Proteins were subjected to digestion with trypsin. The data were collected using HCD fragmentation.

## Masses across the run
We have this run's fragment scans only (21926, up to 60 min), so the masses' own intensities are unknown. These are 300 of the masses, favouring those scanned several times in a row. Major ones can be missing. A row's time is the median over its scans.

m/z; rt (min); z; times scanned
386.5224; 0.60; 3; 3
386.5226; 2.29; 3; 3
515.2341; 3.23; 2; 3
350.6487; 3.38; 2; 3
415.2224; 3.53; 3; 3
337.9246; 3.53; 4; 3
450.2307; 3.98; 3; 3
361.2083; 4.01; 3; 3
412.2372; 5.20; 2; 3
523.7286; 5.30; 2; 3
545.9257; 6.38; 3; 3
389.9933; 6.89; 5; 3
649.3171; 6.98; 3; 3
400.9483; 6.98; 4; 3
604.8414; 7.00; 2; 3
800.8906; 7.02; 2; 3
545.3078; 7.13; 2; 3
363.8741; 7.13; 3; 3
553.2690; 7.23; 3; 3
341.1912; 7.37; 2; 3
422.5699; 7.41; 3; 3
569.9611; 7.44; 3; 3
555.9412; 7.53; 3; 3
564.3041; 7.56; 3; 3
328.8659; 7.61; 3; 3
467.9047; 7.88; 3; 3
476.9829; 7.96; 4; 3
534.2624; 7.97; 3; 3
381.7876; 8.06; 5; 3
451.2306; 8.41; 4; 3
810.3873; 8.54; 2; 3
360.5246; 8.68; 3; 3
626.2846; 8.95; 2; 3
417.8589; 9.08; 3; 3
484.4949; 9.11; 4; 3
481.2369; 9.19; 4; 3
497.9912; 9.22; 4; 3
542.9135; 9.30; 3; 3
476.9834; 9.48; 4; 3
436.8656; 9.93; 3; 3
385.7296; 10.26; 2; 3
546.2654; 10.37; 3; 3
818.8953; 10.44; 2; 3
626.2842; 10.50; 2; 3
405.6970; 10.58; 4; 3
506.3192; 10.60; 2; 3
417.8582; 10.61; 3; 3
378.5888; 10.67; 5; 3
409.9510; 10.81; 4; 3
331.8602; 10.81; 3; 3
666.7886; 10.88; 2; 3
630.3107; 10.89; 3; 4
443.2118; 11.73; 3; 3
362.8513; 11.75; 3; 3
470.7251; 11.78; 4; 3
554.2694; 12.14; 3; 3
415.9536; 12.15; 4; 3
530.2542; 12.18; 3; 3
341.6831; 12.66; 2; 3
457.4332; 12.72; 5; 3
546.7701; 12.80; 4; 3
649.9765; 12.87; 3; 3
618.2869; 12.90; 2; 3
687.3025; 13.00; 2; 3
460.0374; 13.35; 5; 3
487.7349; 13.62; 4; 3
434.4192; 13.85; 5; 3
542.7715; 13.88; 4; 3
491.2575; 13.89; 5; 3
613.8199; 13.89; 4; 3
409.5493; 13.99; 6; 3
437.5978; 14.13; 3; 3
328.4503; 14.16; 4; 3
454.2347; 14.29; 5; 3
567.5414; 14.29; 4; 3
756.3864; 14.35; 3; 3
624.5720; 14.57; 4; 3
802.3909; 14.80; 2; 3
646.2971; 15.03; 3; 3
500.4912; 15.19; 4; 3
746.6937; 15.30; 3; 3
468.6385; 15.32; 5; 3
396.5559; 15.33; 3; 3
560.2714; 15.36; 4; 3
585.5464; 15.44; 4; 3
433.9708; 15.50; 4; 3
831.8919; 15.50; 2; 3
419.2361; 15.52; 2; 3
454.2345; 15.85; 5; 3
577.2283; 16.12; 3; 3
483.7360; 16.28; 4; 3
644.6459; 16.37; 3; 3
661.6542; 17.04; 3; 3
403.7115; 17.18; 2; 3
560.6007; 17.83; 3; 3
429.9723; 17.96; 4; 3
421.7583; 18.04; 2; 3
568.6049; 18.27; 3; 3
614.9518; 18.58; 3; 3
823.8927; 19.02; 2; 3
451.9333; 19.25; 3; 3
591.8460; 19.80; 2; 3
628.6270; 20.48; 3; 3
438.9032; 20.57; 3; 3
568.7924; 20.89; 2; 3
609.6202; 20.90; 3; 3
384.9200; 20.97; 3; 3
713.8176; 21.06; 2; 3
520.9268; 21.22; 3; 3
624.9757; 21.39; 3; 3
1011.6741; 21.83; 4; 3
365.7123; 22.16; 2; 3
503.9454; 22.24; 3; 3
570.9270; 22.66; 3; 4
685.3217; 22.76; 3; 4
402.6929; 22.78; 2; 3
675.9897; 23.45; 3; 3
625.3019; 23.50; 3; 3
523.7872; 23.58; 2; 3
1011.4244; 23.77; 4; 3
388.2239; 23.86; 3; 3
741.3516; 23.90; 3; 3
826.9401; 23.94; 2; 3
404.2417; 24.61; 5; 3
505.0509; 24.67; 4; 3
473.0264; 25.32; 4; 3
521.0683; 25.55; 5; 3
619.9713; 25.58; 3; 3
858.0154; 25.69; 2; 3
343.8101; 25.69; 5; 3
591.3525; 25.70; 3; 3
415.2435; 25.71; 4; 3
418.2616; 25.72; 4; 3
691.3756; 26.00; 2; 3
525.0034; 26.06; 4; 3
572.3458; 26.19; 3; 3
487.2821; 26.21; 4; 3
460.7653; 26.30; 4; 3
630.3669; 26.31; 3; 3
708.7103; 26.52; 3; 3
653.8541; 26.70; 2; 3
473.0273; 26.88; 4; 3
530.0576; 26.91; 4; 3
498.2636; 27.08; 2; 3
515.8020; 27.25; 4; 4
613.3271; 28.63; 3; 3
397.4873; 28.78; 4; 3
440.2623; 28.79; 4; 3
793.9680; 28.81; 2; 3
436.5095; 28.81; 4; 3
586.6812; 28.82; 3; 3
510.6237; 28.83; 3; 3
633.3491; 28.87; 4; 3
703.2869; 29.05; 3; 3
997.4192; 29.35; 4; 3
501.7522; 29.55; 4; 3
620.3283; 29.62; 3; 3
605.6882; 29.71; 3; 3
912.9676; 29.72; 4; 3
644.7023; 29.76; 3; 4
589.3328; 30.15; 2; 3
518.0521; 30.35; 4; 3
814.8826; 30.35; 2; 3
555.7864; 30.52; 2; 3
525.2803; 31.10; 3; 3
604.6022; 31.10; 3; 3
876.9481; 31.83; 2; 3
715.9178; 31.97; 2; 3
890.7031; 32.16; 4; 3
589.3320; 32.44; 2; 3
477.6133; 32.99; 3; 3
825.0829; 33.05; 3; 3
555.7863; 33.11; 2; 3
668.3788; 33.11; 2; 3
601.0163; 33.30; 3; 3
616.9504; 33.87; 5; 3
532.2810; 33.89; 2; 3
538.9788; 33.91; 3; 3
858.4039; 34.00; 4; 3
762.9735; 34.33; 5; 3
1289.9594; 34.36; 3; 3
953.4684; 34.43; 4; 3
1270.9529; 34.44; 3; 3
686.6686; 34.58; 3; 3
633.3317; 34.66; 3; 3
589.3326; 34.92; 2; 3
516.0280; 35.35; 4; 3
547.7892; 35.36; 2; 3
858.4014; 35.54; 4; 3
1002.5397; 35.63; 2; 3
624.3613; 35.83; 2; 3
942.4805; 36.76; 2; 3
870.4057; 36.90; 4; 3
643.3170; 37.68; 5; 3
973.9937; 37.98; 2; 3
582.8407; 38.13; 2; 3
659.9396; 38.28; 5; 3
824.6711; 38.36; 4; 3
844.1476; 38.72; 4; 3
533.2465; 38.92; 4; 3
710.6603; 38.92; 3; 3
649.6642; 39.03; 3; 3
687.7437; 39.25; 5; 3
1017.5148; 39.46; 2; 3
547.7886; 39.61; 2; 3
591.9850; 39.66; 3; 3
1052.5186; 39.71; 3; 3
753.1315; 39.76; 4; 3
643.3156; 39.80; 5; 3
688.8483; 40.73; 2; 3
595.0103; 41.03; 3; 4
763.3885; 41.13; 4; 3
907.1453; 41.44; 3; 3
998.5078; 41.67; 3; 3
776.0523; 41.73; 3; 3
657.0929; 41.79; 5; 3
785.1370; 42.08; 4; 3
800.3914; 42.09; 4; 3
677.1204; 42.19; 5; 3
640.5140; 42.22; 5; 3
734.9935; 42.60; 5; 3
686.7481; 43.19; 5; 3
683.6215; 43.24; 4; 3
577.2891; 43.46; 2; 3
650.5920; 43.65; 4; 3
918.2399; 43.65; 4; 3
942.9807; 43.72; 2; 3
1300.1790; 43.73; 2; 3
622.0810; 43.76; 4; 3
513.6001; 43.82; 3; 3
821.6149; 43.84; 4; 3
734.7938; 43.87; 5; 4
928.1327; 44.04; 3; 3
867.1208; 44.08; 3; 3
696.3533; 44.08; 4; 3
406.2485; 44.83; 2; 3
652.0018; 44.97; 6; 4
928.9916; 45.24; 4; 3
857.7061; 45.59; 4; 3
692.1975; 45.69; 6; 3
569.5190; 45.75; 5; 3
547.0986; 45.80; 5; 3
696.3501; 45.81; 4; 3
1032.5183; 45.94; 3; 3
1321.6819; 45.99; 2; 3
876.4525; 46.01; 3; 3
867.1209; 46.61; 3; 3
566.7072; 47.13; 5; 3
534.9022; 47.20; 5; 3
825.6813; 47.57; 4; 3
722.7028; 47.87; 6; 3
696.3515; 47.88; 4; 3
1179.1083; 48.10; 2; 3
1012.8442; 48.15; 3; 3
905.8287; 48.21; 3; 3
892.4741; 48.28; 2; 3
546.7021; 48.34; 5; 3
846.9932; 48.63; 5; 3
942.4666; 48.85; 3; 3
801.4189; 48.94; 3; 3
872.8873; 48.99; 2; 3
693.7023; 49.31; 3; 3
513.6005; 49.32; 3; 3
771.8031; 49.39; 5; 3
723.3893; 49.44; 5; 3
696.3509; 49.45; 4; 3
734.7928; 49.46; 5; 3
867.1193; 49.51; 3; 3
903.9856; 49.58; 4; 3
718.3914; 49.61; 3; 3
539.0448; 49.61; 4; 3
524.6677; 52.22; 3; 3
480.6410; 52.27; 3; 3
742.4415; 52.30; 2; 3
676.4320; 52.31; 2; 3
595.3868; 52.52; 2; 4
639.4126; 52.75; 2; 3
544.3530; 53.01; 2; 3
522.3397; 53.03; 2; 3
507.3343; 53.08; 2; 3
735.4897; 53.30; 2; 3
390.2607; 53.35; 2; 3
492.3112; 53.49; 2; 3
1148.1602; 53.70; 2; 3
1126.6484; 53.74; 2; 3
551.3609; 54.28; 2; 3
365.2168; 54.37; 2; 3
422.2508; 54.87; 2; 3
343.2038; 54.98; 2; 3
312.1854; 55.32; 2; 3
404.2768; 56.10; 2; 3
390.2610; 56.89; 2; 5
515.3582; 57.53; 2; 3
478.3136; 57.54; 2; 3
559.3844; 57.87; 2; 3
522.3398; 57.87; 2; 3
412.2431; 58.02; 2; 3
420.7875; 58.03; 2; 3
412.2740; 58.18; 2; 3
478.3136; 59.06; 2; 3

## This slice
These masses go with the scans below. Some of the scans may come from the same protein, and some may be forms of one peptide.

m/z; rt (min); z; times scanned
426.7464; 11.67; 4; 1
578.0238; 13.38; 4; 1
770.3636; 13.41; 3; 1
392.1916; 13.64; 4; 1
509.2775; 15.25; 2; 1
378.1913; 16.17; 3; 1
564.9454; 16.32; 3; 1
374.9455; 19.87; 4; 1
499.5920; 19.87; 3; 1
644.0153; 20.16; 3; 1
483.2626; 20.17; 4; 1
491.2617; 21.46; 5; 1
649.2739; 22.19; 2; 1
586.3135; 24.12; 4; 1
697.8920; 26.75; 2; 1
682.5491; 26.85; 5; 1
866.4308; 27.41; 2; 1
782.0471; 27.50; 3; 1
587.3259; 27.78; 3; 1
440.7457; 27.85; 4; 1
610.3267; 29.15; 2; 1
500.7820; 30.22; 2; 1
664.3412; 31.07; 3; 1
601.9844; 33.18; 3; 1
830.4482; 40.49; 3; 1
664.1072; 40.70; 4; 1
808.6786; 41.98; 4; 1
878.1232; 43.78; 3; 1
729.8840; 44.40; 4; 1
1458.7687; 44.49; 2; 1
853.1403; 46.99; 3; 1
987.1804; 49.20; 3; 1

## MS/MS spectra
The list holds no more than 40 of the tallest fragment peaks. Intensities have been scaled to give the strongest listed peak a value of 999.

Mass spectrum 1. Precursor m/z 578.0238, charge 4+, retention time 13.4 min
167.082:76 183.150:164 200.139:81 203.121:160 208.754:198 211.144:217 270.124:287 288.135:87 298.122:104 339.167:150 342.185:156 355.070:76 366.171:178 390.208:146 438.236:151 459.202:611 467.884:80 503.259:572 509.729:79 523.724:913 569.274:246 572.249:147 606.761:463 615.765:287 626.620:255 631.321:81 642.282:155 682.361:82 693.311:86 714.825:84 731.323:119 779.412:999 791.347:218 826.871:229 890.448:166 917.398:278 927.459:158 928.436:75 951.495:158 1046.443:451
Sequence: RHGHNEADEPSATQPLMYQK
Certainty: 90%
Runners-up: none
Interpreted peaks: int(PL-28) (183.150), int(PL) (211.144), int(PLM) (342.185), b6^2 (366.171), y6^2 (390.208), y3 (438.236), b8^2 (459.202), b9^2 (523.724), y4 (569.274), b10^2 (572.249), b11-18^2 (606.761), b11^2 (615.765), b12-18^2 (642.282), y5 (682.361), y6 (779.412), y7-17 (890.448), b8 (917.398), b9 (1046.443)

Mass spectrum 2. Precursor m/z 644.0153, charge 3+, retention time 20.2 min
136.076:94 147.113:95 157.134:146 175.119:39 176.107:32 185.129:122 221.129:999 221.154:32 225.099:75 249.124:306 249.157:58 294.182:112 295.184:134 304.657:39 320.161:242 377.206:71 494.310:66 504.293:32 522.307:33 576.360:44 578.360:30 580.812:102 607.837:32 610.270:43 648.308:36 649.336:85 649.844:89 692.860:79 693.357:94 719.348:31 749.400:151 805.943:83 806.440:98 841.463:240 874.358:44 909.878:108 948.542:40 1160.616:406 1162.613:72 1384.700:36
Sequence: TFAIISHPDAGKTTITEK
Certainty: 99%
Runners-up: none
Interpreted peaks: y1 (147.113), int(AI-28) (157.134), int(AI) (185.129), a2 (221.129), int(SH) (225.099), b2 (249.124), b3 (320.161), y3 (377.206), y11^2 (580.812), y12^2 (649.336), y13^2 (692.860), y13^2 13C (693.357), y14^2 (749.400), y15^2 (805.943), y15^2 13C (806.440), y16^2 (841.463), y9 (948.542), y11 (1160.616), y13 (1384.700)

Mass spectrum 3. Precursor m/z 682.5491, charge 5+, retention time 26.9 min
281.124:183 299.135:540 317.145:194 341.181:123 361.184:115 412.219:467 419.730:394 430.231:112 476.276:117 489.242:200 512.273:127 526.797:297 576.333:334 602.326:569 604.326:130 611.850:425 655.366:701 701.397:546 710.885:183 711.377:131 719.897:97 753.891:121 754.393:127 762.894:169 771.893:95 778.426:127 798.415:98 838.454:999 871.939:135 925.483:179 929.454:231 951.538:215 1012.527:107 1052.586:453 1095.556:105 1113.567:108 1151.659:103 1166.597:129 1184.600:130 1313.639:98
Sequence: NTTIPTKHSQVFSTAEDNQSAVTIHVLQGER
Certainty: 99%
Runners-up: none
Interpreted peaks: b3-18 (299.135), b3 (317.145), y3 (361.184), b4-18 (412.219), y7^2 (419.730), b4 (430.231), y8^2 (476.276), y4 (489.242), y9^2 (526.797), y10^2 (576.333), y5 (602.326), b11^2 (604.326), y11^2 (611.850), y12^2 (655.366), y6 (701.397), y13-17^2 (710.885), b14-18^2 (762.894), b14^2 (771.893), b15-18^2 (798.415), y7 (838.454), b16^2 (871.939), b17^2 (929.454), y8 (951.538), y9 (1052.586), y10 (1151.659)

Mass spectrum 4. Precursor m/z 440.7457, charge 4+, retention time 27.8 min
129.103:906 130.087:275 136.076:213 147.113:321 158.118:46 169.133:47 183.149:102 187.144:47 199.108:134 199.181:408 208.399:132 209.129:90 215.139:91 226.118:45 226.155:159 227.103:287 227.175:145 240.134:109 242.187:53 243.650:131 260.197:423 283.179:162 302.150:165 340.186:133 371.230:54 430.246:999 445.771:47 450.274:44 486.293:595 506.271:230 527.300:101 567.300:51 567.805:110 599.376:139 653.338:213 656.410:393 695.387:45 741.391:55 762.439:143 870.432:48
Sequence: KPFGPVDEKYLPELK
Certainty: 99%
Runners-up: none
Interpreted peaks: y1-18 (129.103), y1-17 (130.087), imm. Y (136.076), y1 (147.113), int(PE-28) (199.108), b2-17 (209.129), b2 (226.155), int(PE) (227.103), y2-18 (242.187), y4^2 (243.650), y2 (260.197), int(PFG) (302.150), int(LPE) (340.186), y3-18 (371.230), b4 (430.246), y7^2 (445.771), y4 (486.293), b5 (527.300), y9^2 (567.805), y5 (599.376), b7 (741.391), y6 (762.439), b8 (870.432)

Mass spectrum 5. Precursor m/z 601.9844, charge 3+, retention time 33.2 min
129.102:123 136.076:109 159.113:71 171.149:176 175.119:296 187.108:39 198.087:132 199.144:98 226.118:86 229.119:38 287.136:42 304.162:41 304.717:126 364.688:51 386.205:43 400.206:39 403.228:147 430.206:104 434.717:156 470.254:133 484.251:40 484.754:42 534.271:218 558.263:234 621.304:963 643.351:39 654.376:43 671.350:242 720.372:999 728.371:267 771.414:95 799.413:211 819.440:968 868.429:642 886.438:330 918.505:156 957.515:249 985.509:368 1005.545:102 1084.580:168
Sequence: SRADQLGASVVVSMVER
Certainty: 99%
Runners-up: none
Interpreted peaks: int(SV-28) (159.113), int(VV-28) (171.149), y1 (175.119), int(SV) (187.108), int(VV) (199.144), int(VE) (229.119), y2-17 (287.136), y2 (304.162), b7^2 (364.688), y3-17 (386.205), b8^2 (400.206), y3 (403.228), b4 (430.206), b9-18^2 (434.717), b10-18^2 (484.251), b10-18^2 13C (484.754), y4 (534.271), b5 (558.263), y5 (621.304), a6 (643.351), b6 (671.350), y6 (720.372), b7 (728.371), a8 (771.414), b8 (799.413), y7 (819.440), b9-18 (868.429), b9 (886.438), y8 (918.505), a10 (957.515), b10 (985.509), y9 (1005.545), b11 (1084.580)

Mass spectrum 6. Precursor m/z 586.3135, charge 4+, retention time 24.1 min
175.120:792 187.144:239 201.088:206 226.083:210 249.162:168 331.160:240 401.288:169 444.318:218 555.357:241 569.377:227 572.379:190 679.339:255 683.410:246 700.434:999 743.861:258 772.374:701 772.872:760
Sequence: KSDNPSITRDVSGEGVQQALLK
Certainty: 90%
Runners-up: none
Interpreted peaks: y3^2 (187.144), b3 (331.160), y4 (444.318), y5 (572.379), b13^2 (679.339), y6-17 (683.410), y6 (700.434), b14^2 (743.861), b15^2 (772.374), b15^2 13C (772.872)

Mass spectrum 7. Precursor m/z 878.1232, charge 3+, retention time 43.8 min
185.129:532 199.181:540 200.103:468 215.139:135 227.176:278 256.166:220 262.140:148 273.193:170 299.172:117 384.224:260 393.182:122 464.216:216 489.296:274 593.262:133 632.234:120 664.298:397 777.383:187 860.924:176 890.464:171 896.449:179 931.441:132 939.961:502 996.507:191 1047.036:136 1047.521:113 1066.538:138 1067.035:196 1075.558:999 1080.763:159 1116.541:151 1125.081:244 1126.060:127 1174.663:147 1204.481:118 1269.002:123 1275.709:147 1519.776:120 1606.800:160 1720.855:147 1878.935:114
Sequence: AIAQVGTISANSDETVGKLIAEAMDK
Certainty: 99%
Runners-up: none
Interpreted peaks: b2 (185.129), int(LI-28) (199.181), int(AQ) (200.103), int(TI) (215.139), int(LI) (227.176), b3 (256.166), y2 (262.140), int(AQV) (299.172), b4 (384.224), y3 (393.182), y4 (464.216), y5 (593.262), y6 (664.298), y7 (777.383), y16^2 (860.924), y8 (890.464), y17^2 (896.449), y18-17^2 (931.441), y18^2 (939.961), y19^2 (996.507), y20^2 (1047.036), y21-18^2 (1066.538), y21-17^2 (1067.035), y22-17^2 (1116.541), y22^2 (1125.081), y11 (1174.663), y12 (1275.709), y14 (1519.776), y15 (1606.800), y16 (1720.855), y18 (1878.935)

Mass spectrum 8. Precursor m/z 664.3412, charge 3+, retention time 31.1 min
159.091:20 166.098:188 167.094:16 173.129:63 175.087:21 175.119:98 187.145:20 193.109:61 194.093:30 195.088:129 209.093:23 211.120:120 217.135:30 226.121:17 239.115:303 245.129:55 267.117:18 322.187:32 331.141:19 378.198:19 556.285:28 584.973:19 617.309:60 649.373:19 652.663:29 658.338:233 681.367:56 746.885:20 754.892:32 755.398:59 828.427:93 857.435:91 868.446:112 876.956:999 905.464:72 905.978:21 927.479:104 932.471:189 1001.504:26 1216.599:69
Sequence: HTPFFKGYRPQFYFR
Certainty: 99%
Runners-up: none
Interpreted peaks: y1 (175.119), a2 (211.120), int(PF-28) (217.135), int(PQ) (226.121), b2 (239.115), int(PF) (245.129), y2 (322.187), y13^3 (584.973), y9^2 (617.309), parent-18^3 (658.338), y10^2 (681.367), y11^2 (754.892), y12^2 (828.427), y6 (857.435), y13-17^2 (868.446), y13^2 (876.956), y14^2 (927.479), y9-17 (1216.599)

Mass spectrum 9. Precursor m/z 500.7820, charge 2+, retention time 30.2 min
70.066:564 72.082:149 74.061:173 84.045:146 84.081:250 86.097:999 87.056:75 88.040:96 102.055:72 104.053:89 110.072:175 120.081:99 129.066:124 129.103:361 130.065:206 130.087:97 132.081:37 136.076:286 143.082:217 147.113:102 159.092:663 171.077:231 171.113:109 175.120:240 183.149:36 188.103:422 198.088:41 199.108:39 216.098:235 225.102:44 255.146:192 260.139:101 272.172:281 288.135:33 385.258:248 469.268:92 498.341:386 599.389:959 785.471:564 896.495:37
Sequence: NTWTLLPR
Certainty: 99%
Runners-up: none
Interpreted peaks: imm. P (70.066), imm. T (74.061), imm. L/I (86.097), a1 (87.056), imm. W (159.092), y1 (175.120), a2 (188.103), b2-18 (198.088), b2 (216.098), y2-17 (255.146), int(TW-28) (260.139), y2 (272.172), int(TW) (288.135), y3 (385.258), y4 (498.341), y5 (599.389), y6 (785.471)

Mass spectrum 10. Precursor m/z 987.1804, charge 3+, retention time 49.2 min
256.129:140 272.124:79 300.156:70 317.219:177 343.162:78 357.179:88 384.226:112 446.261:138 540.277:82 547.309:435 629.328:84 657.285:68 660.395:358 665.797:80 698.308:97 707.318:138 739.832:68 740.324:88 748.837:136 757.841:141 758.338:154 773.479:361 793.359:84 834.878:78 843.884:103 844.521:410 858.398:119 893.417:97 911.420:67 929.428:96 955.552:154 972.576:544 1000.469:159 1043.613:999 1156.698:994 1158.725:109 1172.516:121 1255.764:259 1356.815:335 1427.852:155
Sequence: (+43.01)-EVASKANDAAGDGTTTATVLAQAIITEGLK
Certainty: 60%
Runners-up: EVASK(+43.01)ANDAAGDGTTTATVLAQAIITEGLK, probability 25%
Interpreted peaks (top candidate): b2 (272.124), int(EGL) (300.156), y3 (317.219), b3 (343.162), int(LAQA) (384.226), y4 (446.261), b5-18 (540.277), y5 (547.309), b6 (629.328), b14-17^2 (657.285), y6 (660.395), b14^2 (665.797), b15-18^2 (707.318), b16-18^2 (757.841), b16-17^2 (758.338), y7 (773.479), b17-18^2 (793.359), b18-18^2 (843.884), y8 (844.521), b8 (858.398), b19-18^2 (893.417), b9-18 (911.420), b9 (929.428), y9-17 (955.552), y9 (972.576), b10 (1000.469), y10 (1043.613), y11 (1156.698), b12 (1172.516), y12 (1255.764), y13 (1356.815), y14 (1427.852)

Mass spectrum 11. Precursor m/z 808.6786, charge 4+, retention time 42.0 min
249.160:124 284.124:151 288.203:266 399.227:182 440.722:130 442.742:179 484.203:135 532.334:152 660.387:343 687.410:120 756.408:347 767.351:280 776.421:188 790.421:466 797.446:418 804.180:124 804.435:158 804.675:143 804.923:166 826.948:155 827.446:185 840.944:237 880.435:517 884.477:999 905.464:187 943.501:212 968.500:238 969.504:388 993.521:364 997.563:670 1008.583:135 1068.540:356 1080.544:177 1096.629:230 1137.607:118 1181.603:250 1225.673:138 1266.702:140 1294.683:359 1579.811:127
Sequence: MRTSQYLLSTLKETPADAEVISHQLMLR
Certainty: 99%
Runners-up: none
Interpreted peaks: int(PAD) (284.124), y2 (288.203), y6^2 (399.227), b7^2 (440.722), y7^2 (442.742), int(PADAE) (484.203), y5 (660.387), b6 (767.351), b13^2 (776.421), y14^2 (790.421), y6 (797.446), parent-18^4 (804.180), parent-18^4 13C (804.435), y15^2 (840.944), b7 (880.435), y7 (884.477), y16^2 (905.464), b17^2 (968.500), y17^2 (969.504), b8 (993.521), y8 (997.563), b19^2 (1068.540), b9 (1080.544), y9 (1096.629), b10 (1181.603), y10 (1225.673), b11 (1294.683)

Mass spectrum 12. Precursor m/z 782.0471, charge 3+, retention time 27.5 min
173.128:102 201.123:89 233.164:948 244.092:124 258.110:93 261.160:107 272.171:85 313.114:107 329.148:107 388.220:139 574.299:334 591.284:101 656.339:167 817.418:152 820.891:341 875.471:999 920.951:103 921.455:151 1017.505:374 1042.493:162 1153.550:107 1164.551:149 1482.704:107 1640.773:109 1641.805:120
Sequence: FIDQSISANTNYDPSRFPSGK
Certainty: 90%
Runners-up: none
Interpreted peaks: int(SI-28) (173.128), int(SI) (201.123), a2 (233.164), int(DQ) (244.092), b2 (261.160), y4 (388.220), b5 (591.284), y15^2 (820.891), y8 (875.471), y17^2 (920.951), y17^2 13C (921.455), y19^2 (1042.493), y13 (1482.704), y15 (1640.773)
Likely interfering peptide: AADAAFAEWGQTTPK (2+, m/z 782.38): b3 (258.110), b4 (329.148), y7 (817.418), y9 (1017.505)

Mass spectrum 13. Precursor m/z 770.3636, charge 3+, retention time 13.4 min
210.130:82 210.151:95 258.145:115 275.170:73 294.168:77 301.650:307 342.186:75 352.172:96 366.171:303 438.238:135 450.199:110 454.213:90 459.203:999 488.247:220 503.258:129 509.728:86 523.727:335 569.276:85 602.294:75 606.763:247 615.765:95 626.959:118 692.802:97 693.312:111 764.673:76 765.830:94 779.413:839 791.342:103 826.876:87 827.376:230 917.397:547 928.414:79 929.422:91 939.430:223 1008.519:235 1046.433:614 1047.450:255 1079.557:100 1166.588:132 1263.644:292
The same neutral mass as scan 1, at another charge and at about the same time. Shared peaks include that scan's b8, b8^2, b9, b9^2, b11^2, y3, y4 and y6.
Sequence: RHGHNEADEPSATQPLMYQK
Certainty: 99%
Runners-up: none
Interpreted peaks: y2-17 (258.145), y2 (275.170), b2 (294.168), b5^2 (301.650), int(PLM) (342.186), b6^2 (366.171), y3 (438.238), b8-18^2 (450.199), b8^2 (459.203), b4 (488.247), b9^2 (523.727), y4 (569.276), b5 (602.294), b11-18^2 (606.763), b11^2 (615.765), b13-18^2 (692.802), b14^2 (765.830), y6 (779.413), b8 (917.397), y8 (1008.519), b9 (1046.433), y9 (1079.557), y10 (1166.588), y11 (1263.644)

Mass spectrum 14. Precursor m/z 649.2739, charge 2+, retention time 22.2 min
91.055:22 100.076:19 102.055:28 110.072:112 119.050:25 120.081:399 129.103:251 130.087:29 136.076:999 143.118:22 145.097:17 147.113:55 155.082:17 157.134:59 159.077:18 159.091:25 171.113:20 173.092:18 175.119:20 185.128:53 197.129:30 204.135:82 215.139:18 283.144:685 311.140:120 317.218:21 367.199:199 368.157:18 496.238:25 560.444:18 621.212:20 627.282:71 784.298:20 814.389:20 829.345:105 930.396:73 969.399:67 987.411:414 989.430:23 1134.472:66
Sequence: YFGTSDMEYGK
Certainty: 99%
Runners-up: none
Interpreted peaks: imm. E (102.055), imm. F (120.081), y1-18 (129.103), y1-17 (130.087), imm. Y (136.076), y1 (147.113), int(GT) (159.077), y2 (204.135), a2 (283.144), b2 (311.140), y3 (367.199), b3 (368.157), y4 (496.238), y5 (627.282), b7-18 (784.298), y7 (829.345), y8 (930.396), y9-18 (969.399), y9 (987.411), y10 (1134.472)

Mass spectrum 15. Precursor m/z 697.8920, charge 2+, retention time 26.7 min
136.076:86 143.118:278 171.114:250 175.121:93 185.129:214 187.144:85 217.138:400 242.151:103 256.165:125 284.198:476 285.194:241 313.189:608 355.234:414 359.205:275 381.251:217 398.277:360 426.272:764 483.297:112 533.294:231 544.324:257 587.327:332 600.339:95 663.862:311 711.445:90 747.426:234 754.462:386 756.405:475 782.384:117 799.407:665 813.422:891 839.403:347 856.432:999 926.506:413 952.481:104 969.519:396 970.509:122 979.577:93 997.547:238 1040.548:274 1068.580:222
Sequence: GIIAALGPDGK(+43.01)PSR
Certainty: 90%
Runners-up: none
Interpreted peaks: a2 (143.118), b2 (171.114), y1 (175.121), int(IA) (185.129), int(ALG) (242.151), int(IAA) (256.165), b3 (284.198), int(AALG) (313.189), b4 (355.234), y3 (359.205), a5 (398.277), b5 (426.272), y5 (587.327), y7-17 (782.384), y7 (799.407), y8-17 (839.403), y8 (856.432), y9-17 (952.481), y9 (969.519), y10 (1040.548)

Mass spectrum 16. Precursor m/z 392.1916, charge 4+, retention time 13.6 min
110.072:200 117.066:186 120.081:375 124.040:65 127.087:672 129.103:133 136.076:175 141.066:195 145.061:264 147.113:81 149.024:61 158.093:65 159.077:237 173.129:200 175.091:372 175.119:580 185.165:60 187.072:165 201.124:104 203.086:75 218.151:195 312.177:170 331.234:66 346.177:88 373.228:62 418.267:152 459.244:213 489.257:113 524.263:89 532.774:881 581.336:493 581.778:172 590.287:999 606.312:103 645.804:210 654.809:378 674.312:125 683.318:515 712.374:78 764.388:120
Sequence: LSGEDSGRGTFFHR
Certainty: 99%
Runners-up: none
Interpreted peaks: imm. H (110.072), int(SG-28) (117.066), imm. F (120.081), int(GT-18) (141.066), int(SG) (145.061), y1-17 (158.093), int(GT) (159.077), a2 (173.129), y1 (175.119), int(GE) (187.072), b2 (201.124), y2 (312.177), y3 (459.244), y8^2 (489.257), y9-17^2 (524.263), y9^2 (532.774), y10-17^2 (581.778), y10^2 (590.287), y4 (606.312), y11-18^2 (645.804), y11^2 (654.809), y12-18^2 (674.312), y12^2 (683.318), y6 (764.388)

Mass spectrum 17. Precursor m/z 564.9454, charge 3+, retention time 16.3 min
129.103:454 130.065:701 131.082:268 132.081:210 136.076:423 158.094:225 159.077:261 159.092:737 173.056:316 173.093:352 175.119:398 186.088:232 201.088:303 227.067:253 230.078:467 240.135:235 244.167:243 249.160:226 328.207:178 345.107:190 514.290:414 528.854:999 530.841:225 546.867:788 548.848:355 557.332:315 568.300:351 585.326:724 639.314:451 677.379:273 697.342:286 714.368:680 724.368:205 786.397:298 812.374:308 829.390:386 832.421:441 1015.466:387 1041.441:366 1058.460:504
Sequence: ASSGLNEDEIQKM(+15.99)VR
Certainty: 90%
Runners-up: none
Interpreted peaks: a2 (131.082), y1-17 (158.094), b2 (159.077), y1 (175.119), y10^2 (639.314), y5 (677.379), y12^2 (724.368)

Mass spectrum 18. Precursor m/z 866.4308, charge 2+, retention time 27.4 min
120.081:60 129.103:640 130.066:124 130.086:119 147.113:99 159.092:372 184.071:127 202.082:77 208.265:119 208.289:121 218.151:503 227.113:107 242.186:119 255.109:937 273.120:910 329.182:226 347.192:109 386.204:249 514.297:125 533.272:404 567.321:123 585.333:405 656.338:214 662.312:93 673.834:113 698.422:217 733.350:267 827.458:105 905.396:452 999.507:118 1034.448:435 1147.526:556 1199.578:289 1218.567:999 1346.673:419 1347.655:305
Sequence: (+57.02)-GSALKALEGDAEWEAK
Certainty: 70%
Runners-up: none
Interpreted peaks: y1-18 (129.103), y1-17 (130.086), y1 (147.113), imm. W (159.092), b2-18 (184.071), b2 (202.082), y2 (218.151), int(LK) (242.186), b3-18 (255.109), b3 (273.120), y3-18 (329.182), y3 (347.192), b4 (386.204), b5 (514.297), y4 (533.272), b6-18 (567.321), b6 (585.333), y5 (662.312), y12^2 (673.834), b7 (698.422), y6 (733.350), b8 (827.458), y8 (905.396), b10 (999.507), y9 (1034.448), y10 (1147.526), b12 (1199.578), y11 (1218.567), y12 (1346.673)

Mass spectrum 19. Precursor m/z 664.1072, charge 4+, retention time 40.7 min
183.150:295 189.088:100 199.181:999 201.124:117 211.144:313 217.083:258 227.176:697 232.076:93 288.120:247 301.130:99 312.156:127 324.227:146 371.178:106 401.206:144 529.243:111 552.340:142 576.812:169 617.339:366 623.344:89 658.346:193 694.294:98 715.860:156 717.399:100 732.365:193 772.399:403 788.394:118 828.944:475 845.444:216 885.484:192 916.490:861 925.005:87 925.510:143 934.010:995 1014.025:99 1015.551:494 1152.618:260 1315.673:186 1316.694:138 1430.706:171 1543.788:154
Sequence: LLLSEAC(+57.02)PLILDYHVALDNAREK
Certainty: 99%
Runners-up: none
Interpreted peaks: int(PL-28) (183.150), int(SE-28) (189.088), a2 (199.181), int(LS) (201.124), int(PL) (211.144), int(SE) (217.083), b2 (227.176), int(AC(+57.02)) (232.076), int(SEA) (288.120), int(YH) (301.130), int(PLI) (324.227), int(C(+57.02)PL) (371.178), int(LSEA) (401.206), int(LDYH) (529.243), int(PLILD) (552.340), y10^2 (576.812), y5 (617.339), y11^2 (658.346), y12^2 (715.860), y6 (732.365), y13^2 (772.399), y14^2 (828.944), y7 (845.444), y15^2 (885.484), y8 (916.490), y16-18^2 (925.005), y16-18^2 13C (925.510), y16^2 (934.010), y17^2 (1014.025), y9 (1015.551), y10 (1152.618), y11 (1315.673), y12 (1430.706), y13 (1543.788)

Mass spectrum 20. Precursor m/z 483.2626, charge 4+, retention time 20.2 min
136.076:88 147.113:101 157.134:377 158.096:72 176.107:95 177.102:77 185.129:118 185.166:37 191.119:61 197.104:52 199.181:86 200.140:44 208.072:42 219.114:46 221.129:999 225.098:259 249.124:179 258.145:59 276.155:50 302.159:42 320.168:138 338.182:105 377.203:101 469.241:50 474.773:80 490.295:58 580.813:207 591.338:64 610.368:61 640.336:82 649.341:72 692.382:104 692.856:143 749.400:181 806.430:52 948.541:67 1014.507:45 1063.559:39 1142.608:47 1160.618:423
Same neutral mass as scan 2, in a different charge state and at about the same time. The peaks in common include scan 2's y1, y3, y9, y11, y11^2, y12^2, y13^2 and y14^2.
Sequence: TFAIISHPDAGKTTITEK
Certainty: 99%
Runners-up: none
Interpreted peaks: y1 (147.113), int(AI-28) (157.134), int(AI) (185.129), int(FA-28) (191.119), int(SH-28) (197.104), int(FA) (219.114), a2 (221.129), int(SH) (225.098), b2 (249.124), y2-18 (258.145), y2 (276.155), y6-17^2 (338.182), y3 (377.203), int(PDAGK) (469.241), y9^2 (474.773), y4 (490.295), y11^2 (580.813), y5 (591.338), y12-18^2 (640.336), y12^2 (649.341), y6 (692.382), y13^2 (692.856), y14^2 (749.400), y9 (948.541), y10 (1063.559), y11-18 (1142.608), y11 (1160.618)

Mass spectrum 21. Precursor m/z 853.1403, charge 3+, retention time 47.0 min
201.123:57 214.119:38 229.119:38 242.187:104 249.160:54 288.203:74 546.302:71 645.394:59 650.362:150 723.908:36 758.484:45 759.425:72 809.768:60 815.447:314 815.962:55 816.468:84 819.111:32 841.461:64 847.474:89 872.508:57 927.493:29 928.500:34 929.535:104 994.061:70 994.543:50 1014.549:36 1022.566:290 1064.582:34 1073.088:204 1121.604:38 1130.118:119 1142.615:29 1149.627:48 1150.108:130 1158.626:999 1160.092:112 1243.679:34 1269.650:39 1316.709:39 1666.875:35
Sequence: LKGNTGENLLALLEGRLDNVVYR
Certainty: 99%
Runners-up: none
Interpreted peaks: int(LD-28) (201.123), int(NV) (214.119), int(LD) (229.119), b2 (242.187), y9^2 (546.302), y5 (650.362), y12^2 (723.908), y13^2 (759.425), y22^3 (815.447), y14^2 (815.962), y14^2 13C (816.468), parent-17^3 (847.474), y15^2 (872.508), b9 (927.493), b9 13C (928.500), y16^2 (929.535), y17^2 (994.061), y18^2 (1022.566), y19-17^2 (1064.582), y19^2 (1073.088), y20-17^2 (1121.604), y20^2 (1130.118), y21-18^2 (1149.627), y21-17^2 (1150.108), y21^2 (1158.626), y11-17 (1316.709)

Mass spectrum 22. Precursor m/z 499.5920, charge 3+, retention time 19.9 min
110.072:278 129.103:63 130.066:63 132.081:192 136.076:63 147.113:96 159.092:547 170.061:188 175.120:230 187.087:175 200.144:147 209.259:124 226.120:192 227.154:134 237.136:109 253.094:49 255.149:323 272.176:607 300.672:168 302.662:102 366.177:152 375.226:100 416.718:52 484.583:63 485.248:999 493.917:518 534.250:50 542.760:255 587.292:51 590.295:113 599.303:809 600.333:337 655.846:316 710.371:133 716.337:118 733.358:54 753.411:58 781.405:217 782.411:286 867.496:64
Sequence: WILDHVEGSRER
Certainty: 99%
Runners-up: none
Interpreted peaks: imm. H (110.072), imm. W (159.092), y1 (175.120), int(HV) (237.136), int(DH) (253.094), a2 (272.176), y5^2 (302.662), int(LDH) (366.177), y7^2 (416.718), y8^2 (485.248), parent-17^3 (493.917), y9-17^2 (534.250), y9^2 (542.760), y5-17 (587.292), y10-18^2 (590.295), y10^2 (599.303), y11^2 (655.846), y6-17 (716.337), y6 (733.358)

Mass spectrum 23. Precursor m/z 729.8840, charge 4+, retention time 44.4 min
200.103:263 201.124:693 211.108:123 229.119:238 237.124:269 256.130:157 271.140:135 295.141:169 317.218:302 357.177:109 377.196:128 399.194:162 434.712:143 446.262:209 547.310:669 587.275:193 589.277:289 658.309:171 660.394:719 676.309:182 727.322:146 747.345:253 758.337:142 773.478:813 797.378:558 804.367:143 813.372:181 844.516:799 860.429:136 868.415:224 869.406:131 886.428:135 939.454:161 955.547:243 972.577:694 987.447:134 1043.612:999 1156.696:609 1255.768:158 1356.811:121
Sequence: EVASKANDAAGDGTTTATVLAQAIITEGLK
Certainty: 90%
Runners-up: none
Interpreted peaks: int(AQ) (200.103), a2 (201.124), b2-18 (211.108), b2 (229.119), int(AQA) (271.140), y3 (317.218), b8-18^2 (399.194), b9-18^2 (434.712), y4 (446.262), y5 (547.310), y6 (660.394), y7 (773.478), b8-18 (797.378), y8 (844.516), b9-18 (868.415), b9-17 (869.406), b9 (886.428), b10-18 (939.454), y9-17 (955.547), y9 (972.577), y10 (1043.612), y11 (1156.696), y12 (1255.768), y13 (1356.811)

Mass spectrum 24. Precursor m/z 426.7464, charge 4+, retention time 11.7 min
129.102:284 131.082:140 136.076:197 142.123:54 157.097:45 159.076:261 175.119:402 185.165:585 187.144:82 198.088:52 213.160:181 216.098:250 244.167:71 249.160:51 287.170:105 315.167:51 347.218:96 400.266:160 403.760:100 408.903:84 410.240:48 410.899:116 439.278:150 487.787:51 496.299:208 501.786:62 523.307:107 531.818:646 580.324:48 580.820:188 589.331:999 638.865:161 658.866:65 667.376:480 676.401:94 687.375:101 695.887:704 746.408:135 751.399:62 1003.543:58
Sequence: VLTGGVDANALHRPKR
Certainty: 99%
Runners-up: none
Interpreted peaks: int(GV-28) (129.102), int(TG-28) (131.082), int(GV) (157.097), int(TG) (159.076), y1 (175.119), a2 (185.165), int(TGG-18) (198.088), b2 (213.160), int(TGG) (216.098), int(TGGV) (315.167), y5^2 (347.218), y3 (400.266), y6^2 (403.760), b5-18 (410.240), y7^2 (439.278), y8-17^2 (487.787), y8^2 (496.299), y9-17^2 (523.307), y9^2 (531.818), y10-18^2 (580.324), y10-17^2 (580.820), y10^2 (589.331), y11^2 (638.865), y12-17^2 (658.866), y12^2 (667.376), y5-17 (676.401), y13-17^2 (687.375), y13^2 (695.887), y14^2 (746.408)

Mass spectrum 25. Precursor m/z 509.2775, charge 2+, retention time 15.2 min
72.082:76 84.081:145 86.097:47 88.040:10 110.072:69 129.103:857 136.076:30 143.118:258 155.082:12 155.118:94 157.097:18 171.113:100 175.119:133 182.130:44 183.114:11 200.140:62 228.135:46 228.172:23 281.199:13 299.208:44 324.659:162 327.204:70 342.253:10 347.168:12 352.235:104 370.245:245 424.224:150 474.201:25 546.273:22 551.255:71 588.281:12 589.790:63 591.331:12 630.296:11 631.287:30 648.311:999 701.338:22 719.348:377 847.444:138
Sequence: AVKAPGFGDR
Certainty: 99%
Runners-up: none
Interpreted peaks: imm. V (72.082), imm. K-17 (84.081), imm. D (88.040), a2 (143.118), int(PG) (155.082), b2 (171.113), y1 (175.119), int(KA) (200.140), int(VK) (228.172), b3-18 (281.199), b3 (299.208), y6^2 (324.659), y3 (347.168), b4-18 (352.235), b4 (370.245), y8^2 (424.224), int(PGFGD) (474.201), y5 (551.255), y6-18 (630.296), y6-17 (631.287), y6 (648.311), y7-18 (701.338), y7 (719.348), y8 (847.444)

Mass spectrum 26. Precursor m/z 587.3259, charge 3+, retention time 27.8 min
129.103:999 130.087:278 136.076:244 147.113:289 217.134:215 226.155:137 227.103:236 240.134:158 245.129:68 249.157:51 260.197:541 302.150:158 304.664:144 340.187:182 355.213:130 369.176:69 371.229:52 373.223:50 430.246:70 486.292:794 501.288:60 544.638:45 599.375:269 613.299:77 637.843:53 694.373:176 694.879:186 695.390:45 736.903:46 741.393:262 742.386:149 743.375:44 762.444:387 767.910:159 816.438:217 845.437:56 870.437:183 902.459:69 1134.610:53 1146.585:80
Same neutral mass as scan 4, in a different charge state and at about the same time. Recurring here: that scan's b4, b7, b8, y1, y2, y4, y5 and y6.
Sequence: KPFGPVDEKYLPELK
Certainty: 99%
Runners-up: none
Interpreted peaks: y1-18 (129.103), y1-17 (130.087), imm. Y (136.076), y1 (147.113), int(PF-28) (217.134), b2 (226.155), int(PE) (227.103), int(PF) (245.129), y2 (260.197), int(PFG) (302.150), int(LPE) (340.187), b3-18 (355.213), int(GPVD) (369.176), y3-18 (371.229), b3 (373.223), b4 (430.246), y4 (486.292), y8-18^2 (501.288), y5 (599.375), int(PFGPVD) (613.299), b11^2 (637.843), y12^2 (694.373), y12^2 13C (694.879), b7 (741.393), y6 (762.444), y13^2 (767.910), y14^2 (816.438), b8 (870.437), y9 (1134.610)

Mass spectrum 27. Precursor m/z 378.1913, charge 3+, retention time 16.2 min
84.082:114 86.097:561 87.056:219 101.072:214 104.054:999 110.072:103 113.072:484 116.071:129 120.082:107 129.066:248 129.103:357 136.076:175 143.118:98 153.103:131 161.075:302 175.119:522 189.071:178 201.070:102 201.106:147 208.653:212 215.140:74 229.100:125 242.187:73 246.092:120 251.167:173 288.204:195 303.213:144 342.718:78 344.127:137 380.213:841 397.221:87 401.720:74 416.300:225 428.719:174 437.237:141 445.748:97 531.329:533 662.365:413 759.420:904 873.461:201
Sequence: AGMNPMDLKR
Certainty: 99%
Runners-up: none
Interpreted peaks: imm. K-17 (84.082), imm. L/I (86.097), imm. N (87.056), a2 (101.072), imm. M (104.054), b2 (129.066), int(GM-28) (161.075), y1 (175.119), int(GM) (189.071), int(PM-28) (201.106), y3^2 (208.653), int(PM) (229.100), int(LK) (242.187), int(MN) (246.092), y2 (303.213), int(PMD) (344.127), y6^2 (380.213), y3 (416.300), y7-17^2 (428.719), y7^2 (437.237), y4 (531.329), y5 (662.365), y6 (759.420), y7 (873.461)

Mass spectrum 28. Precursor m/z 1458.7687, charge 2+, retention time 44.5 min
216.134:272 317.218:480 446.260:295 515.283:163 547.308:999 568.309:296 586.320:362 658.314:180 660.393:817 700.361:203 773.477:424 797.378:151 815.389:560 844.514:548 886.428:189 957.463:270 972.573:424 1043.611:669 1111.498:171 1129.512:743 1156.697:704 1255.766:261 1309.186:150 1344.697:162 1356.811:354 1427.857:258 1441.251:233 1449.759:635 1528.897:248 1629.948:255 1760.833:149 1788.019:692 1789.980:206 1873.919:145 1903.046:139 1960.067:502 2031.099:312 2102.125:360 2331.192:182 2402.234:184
The same neutral mass as scan 23, in a different charge state and at about the same time. Recurring here: scan 23's y6, y7, y8, y9, y10, y11, y12 and y13.
Sequence: EVASKANDAAGDGTTTATVLAQAIITEGLK
Certainty: 99%
Runners-up: none
Interpreted peaks: int(SK) (216.134), y3 (317.218), y4 (446.260), b5 (515.283), y5 (547.308), b6-18 (568.309), b6 (586.320), y6 (660.393), b7 (700.361), y7 (773.477), b8-18 (797.378), b8 (815.389), y8 (844.514), b9 (886.428), b10 (957.463), y9 (972.573), y10 (1043.611), b12-18 (1111.498), b12 (1129.512), y11 (1156.697), y12 (1255.766), y27^2 (1309.186), y28^2 (1344.697), y13 (1356.811), y14 (1427.857), parent-18^2 (1449.759), y15 (1528.897), y16 (1629.948), b19 (1760.833), y18 (1788.019), b20 (1873.919), y19 (1903.046), y20 (1960.067), y21 (2031.099), y22 (2102.125), y24 (2331.192), y25 (2402.234)

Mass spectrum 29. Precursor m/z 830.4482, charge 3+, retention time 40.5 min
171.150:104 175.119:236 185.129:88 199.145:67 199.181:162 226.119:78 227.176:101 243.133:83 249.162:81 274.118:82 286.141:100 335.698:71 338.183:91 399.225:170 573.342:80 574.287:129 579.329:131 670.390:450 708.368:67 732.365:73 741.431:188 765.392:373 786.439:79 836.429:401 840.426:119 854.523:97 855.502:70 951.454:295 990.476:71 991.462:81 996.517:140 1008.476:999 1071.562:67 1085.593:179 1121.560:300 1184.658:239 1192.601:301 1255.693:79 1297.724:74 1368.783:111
Sequence: IGIDLGGTKTEVIALGDAGEQLYR
Certainty: 98%
Runners-up: none
Interpreted peaks: y1 (175.119), int(IA) (185.129), int(GID) (286.141), y2 (338.183), b4 (399.225), y4 (579.329), y5 (708.368), b15^2 (741.431), y6 (765.392), y7 (836.429), b9 (855.502), y8 (951.454), y9-18 (990.476), y9-17 (991.462), y9 (1008.476), b11 (1085.593), y10 (1121.560), b12 (1184.658), y11 (1192.601), b13 (1297.724), b14 (1368.783)

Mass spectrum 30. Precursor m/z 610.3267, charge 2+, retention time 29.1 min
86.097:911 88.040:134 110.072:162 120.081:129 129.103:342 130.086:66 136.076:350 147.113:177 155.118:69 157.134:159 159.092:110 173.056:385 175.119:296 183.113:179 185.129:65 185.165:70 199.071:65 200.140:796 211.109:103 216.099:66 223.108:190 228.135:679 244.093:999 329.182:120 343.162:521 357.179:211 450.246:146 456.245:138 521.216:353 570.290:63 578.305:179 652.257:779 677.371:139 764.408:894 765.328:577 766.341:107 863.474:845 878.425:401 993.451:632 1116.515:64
Sequence: DGAIVSVQGFAR
Certainty: 99%
Runners-up: none
Interpreted peaks: imm. L/I (86.097), a1 (88.040), imm. F (120.081), int(AI-28) (157.134), b2 (173.056), y1 (175.119), int(AI) (185.129), a3 (216.099), b3 (244.093), a4 (329.182), b4 (357.179), y4 (450.246), b5 (456.245), y5 (578.305), y6 (677.371), y7 (764.408), y8 (863.474)
Likely interfering peptide: NLDLIMGC(+57.02)ER (2+, m/z 610.79): b2 (228.135), b3 (343.162), y4 (521.216), y5 (652.257), y7 (878.425), y8 (993.451)

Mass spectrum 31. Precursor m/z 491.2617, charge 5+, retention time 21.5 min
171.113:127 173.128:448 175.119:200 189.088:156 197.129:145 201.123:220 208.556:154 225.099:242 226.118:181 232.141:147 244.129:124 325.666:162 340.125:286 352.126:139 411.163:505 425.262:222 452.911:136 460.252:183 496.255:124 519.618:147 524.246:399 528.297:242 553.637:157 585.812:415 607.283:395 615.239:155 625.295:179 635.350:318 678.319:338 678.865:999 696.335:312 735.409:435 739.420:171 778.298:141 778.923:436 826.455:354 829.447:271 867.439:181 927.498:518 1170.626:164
Sequence: SHDALTAVTSLSVDKTSGEKHLR
Certainty: 99%
Runners-up: none
Interpreted peaks: int(AV) (171.113), int(VT-28) (173.128), y1 (175.119), int(TS) (189.088), int(VT) (201.123), b2 (225.099), int(DK) (244.129), b3 (340.125), b4 (411.163), y3 (425.262), y12^3 (452.911), a5 (496.255), y14^3 (519.618), b5 (524.246), y9^2 (528.297), y10^2 (585.812), b6-18 (607.283), b6 (625.295), y11^2 (635.350), b7-18 (678.319), y12^2 (678.865), b7 (696.335), y13^2 (735.409), y6 (739.420), y14^2 (778.923), y7 (826.455), y15^2 (829.447), y8 (927.498), y10 (1170.626)

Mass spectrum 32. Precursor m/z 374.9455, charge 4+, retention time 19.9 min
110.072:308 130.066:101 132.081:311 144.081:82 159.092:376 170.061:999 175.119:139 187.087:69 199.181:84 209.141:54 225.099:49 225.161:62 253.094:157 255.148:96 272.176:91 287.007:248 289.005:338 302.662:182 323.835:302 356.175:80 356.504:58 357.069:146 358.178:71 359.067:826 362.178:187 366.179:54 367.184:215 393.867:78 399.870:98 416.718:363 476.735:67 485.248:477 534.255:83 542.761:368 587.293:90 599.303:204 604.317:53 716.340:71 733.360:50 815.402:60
The same neutral mass as scan 22, at another charge and at about the same time. Shared peaks include scan 22's y1, y5^2, y6, y7^2, y8^2, y9^2 and y10^2.
Sequence: WILDHVEGSRER
Certainty: 99%
Runners-up: none
Interpreted peaks: imm. H (110.072), imm. W (159.092), y1 (175.119), int(DH-28) (225.099), int(DH) (253.094), a2 (272.176), y5^2 (302.662), y8^3 (323.835), y6-18^2 (358.178), y9^3 (362.178), int(LDH) (366.179), y6^2 (367.184), y10^3 (399.870), y7^2 (416.718), y8-17^2 (476.735), y8^2 (485.248), y9^2 (542.761), y5-17 (587.293), y10^2 (599.303), y5 (604.317), y6-17 (716.340), y6 (733.360), y7-17 (815.402)

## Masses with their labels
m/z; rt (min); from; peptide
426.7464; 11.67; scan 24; VLTGGVDANALHRPKR
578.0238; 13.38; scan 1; RHGHNEADEPSATQPLMYQK
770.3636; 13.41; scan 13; RHGHNEADEPSATQPLMYQK
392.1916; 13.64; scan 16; LSGEDSGRGTFFHR
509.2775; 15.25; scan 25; AVKAPGFGDR
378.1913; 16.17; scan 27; AGMNPMDLKR
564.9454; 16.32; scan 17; ASSGLNEDEIQKM(+15.99)VR
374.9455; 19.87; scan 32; WILDHVEGSRER
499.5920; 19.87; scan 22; WILDHVEGSRER
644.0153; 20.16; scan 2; TFAIISHPDAGKTTITEK
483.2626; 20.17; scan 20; TFAIISHPDAGKTTITEK
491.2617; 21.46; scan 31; SHDALTAVTSLSVDKTSGEKHLR
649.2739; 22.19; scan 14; YFGTSDMEYGK
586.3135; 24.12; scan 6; KSDNPSITRDVSGEGVQQALLK
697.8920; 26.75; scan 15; GIIAALGPDGK(+43.01)PSR
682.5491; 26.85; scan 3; NTTIPTKHSQVFSTAEDNQSAVTIHVLQGER
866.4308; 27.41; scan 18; (+57.02)-GSALKALEGDAEWEAK (uncertain)
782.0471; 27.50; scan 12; FIDQSISANTNYDPSRFPSGK
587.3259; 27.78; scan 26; KPFGPVDEKYLPELK
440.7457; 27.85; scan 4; KPFGPVDEKYLPELK
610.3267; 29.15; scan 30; DGAIVSVQGFAR
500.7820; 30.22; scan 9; NTWTLLPR
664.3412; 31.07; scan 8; HTPFFKGYRPQFYFR
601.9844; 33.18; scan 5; SRADQLGASVVVSMVER
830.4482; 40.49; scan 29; IGIDLGGTKTEVIALGDAGEQLYR
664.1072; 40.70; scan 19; LLLSEAC(+57.02)PLILDYHVALDNAREK
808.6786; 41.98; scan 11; MRTSQYLLSTLKETPADAEVISHQLMLR
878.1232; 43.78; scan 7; AIAQVGTISANSDETVGKLIAEAMDK
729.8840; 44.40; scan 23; EVASKANDAAGDGTTTATVLAQAIITEGLK
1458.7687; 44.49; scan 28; EVASKANDAAGDGTTTATVLAQAIITEGLK
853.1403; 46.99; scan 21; LKGNTGENLLALLEGRLDNVVYR
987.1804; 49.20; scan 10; (+43.01)-EVASKANDAAGDGTTTATVLAQAIITEGLK (site uncertain)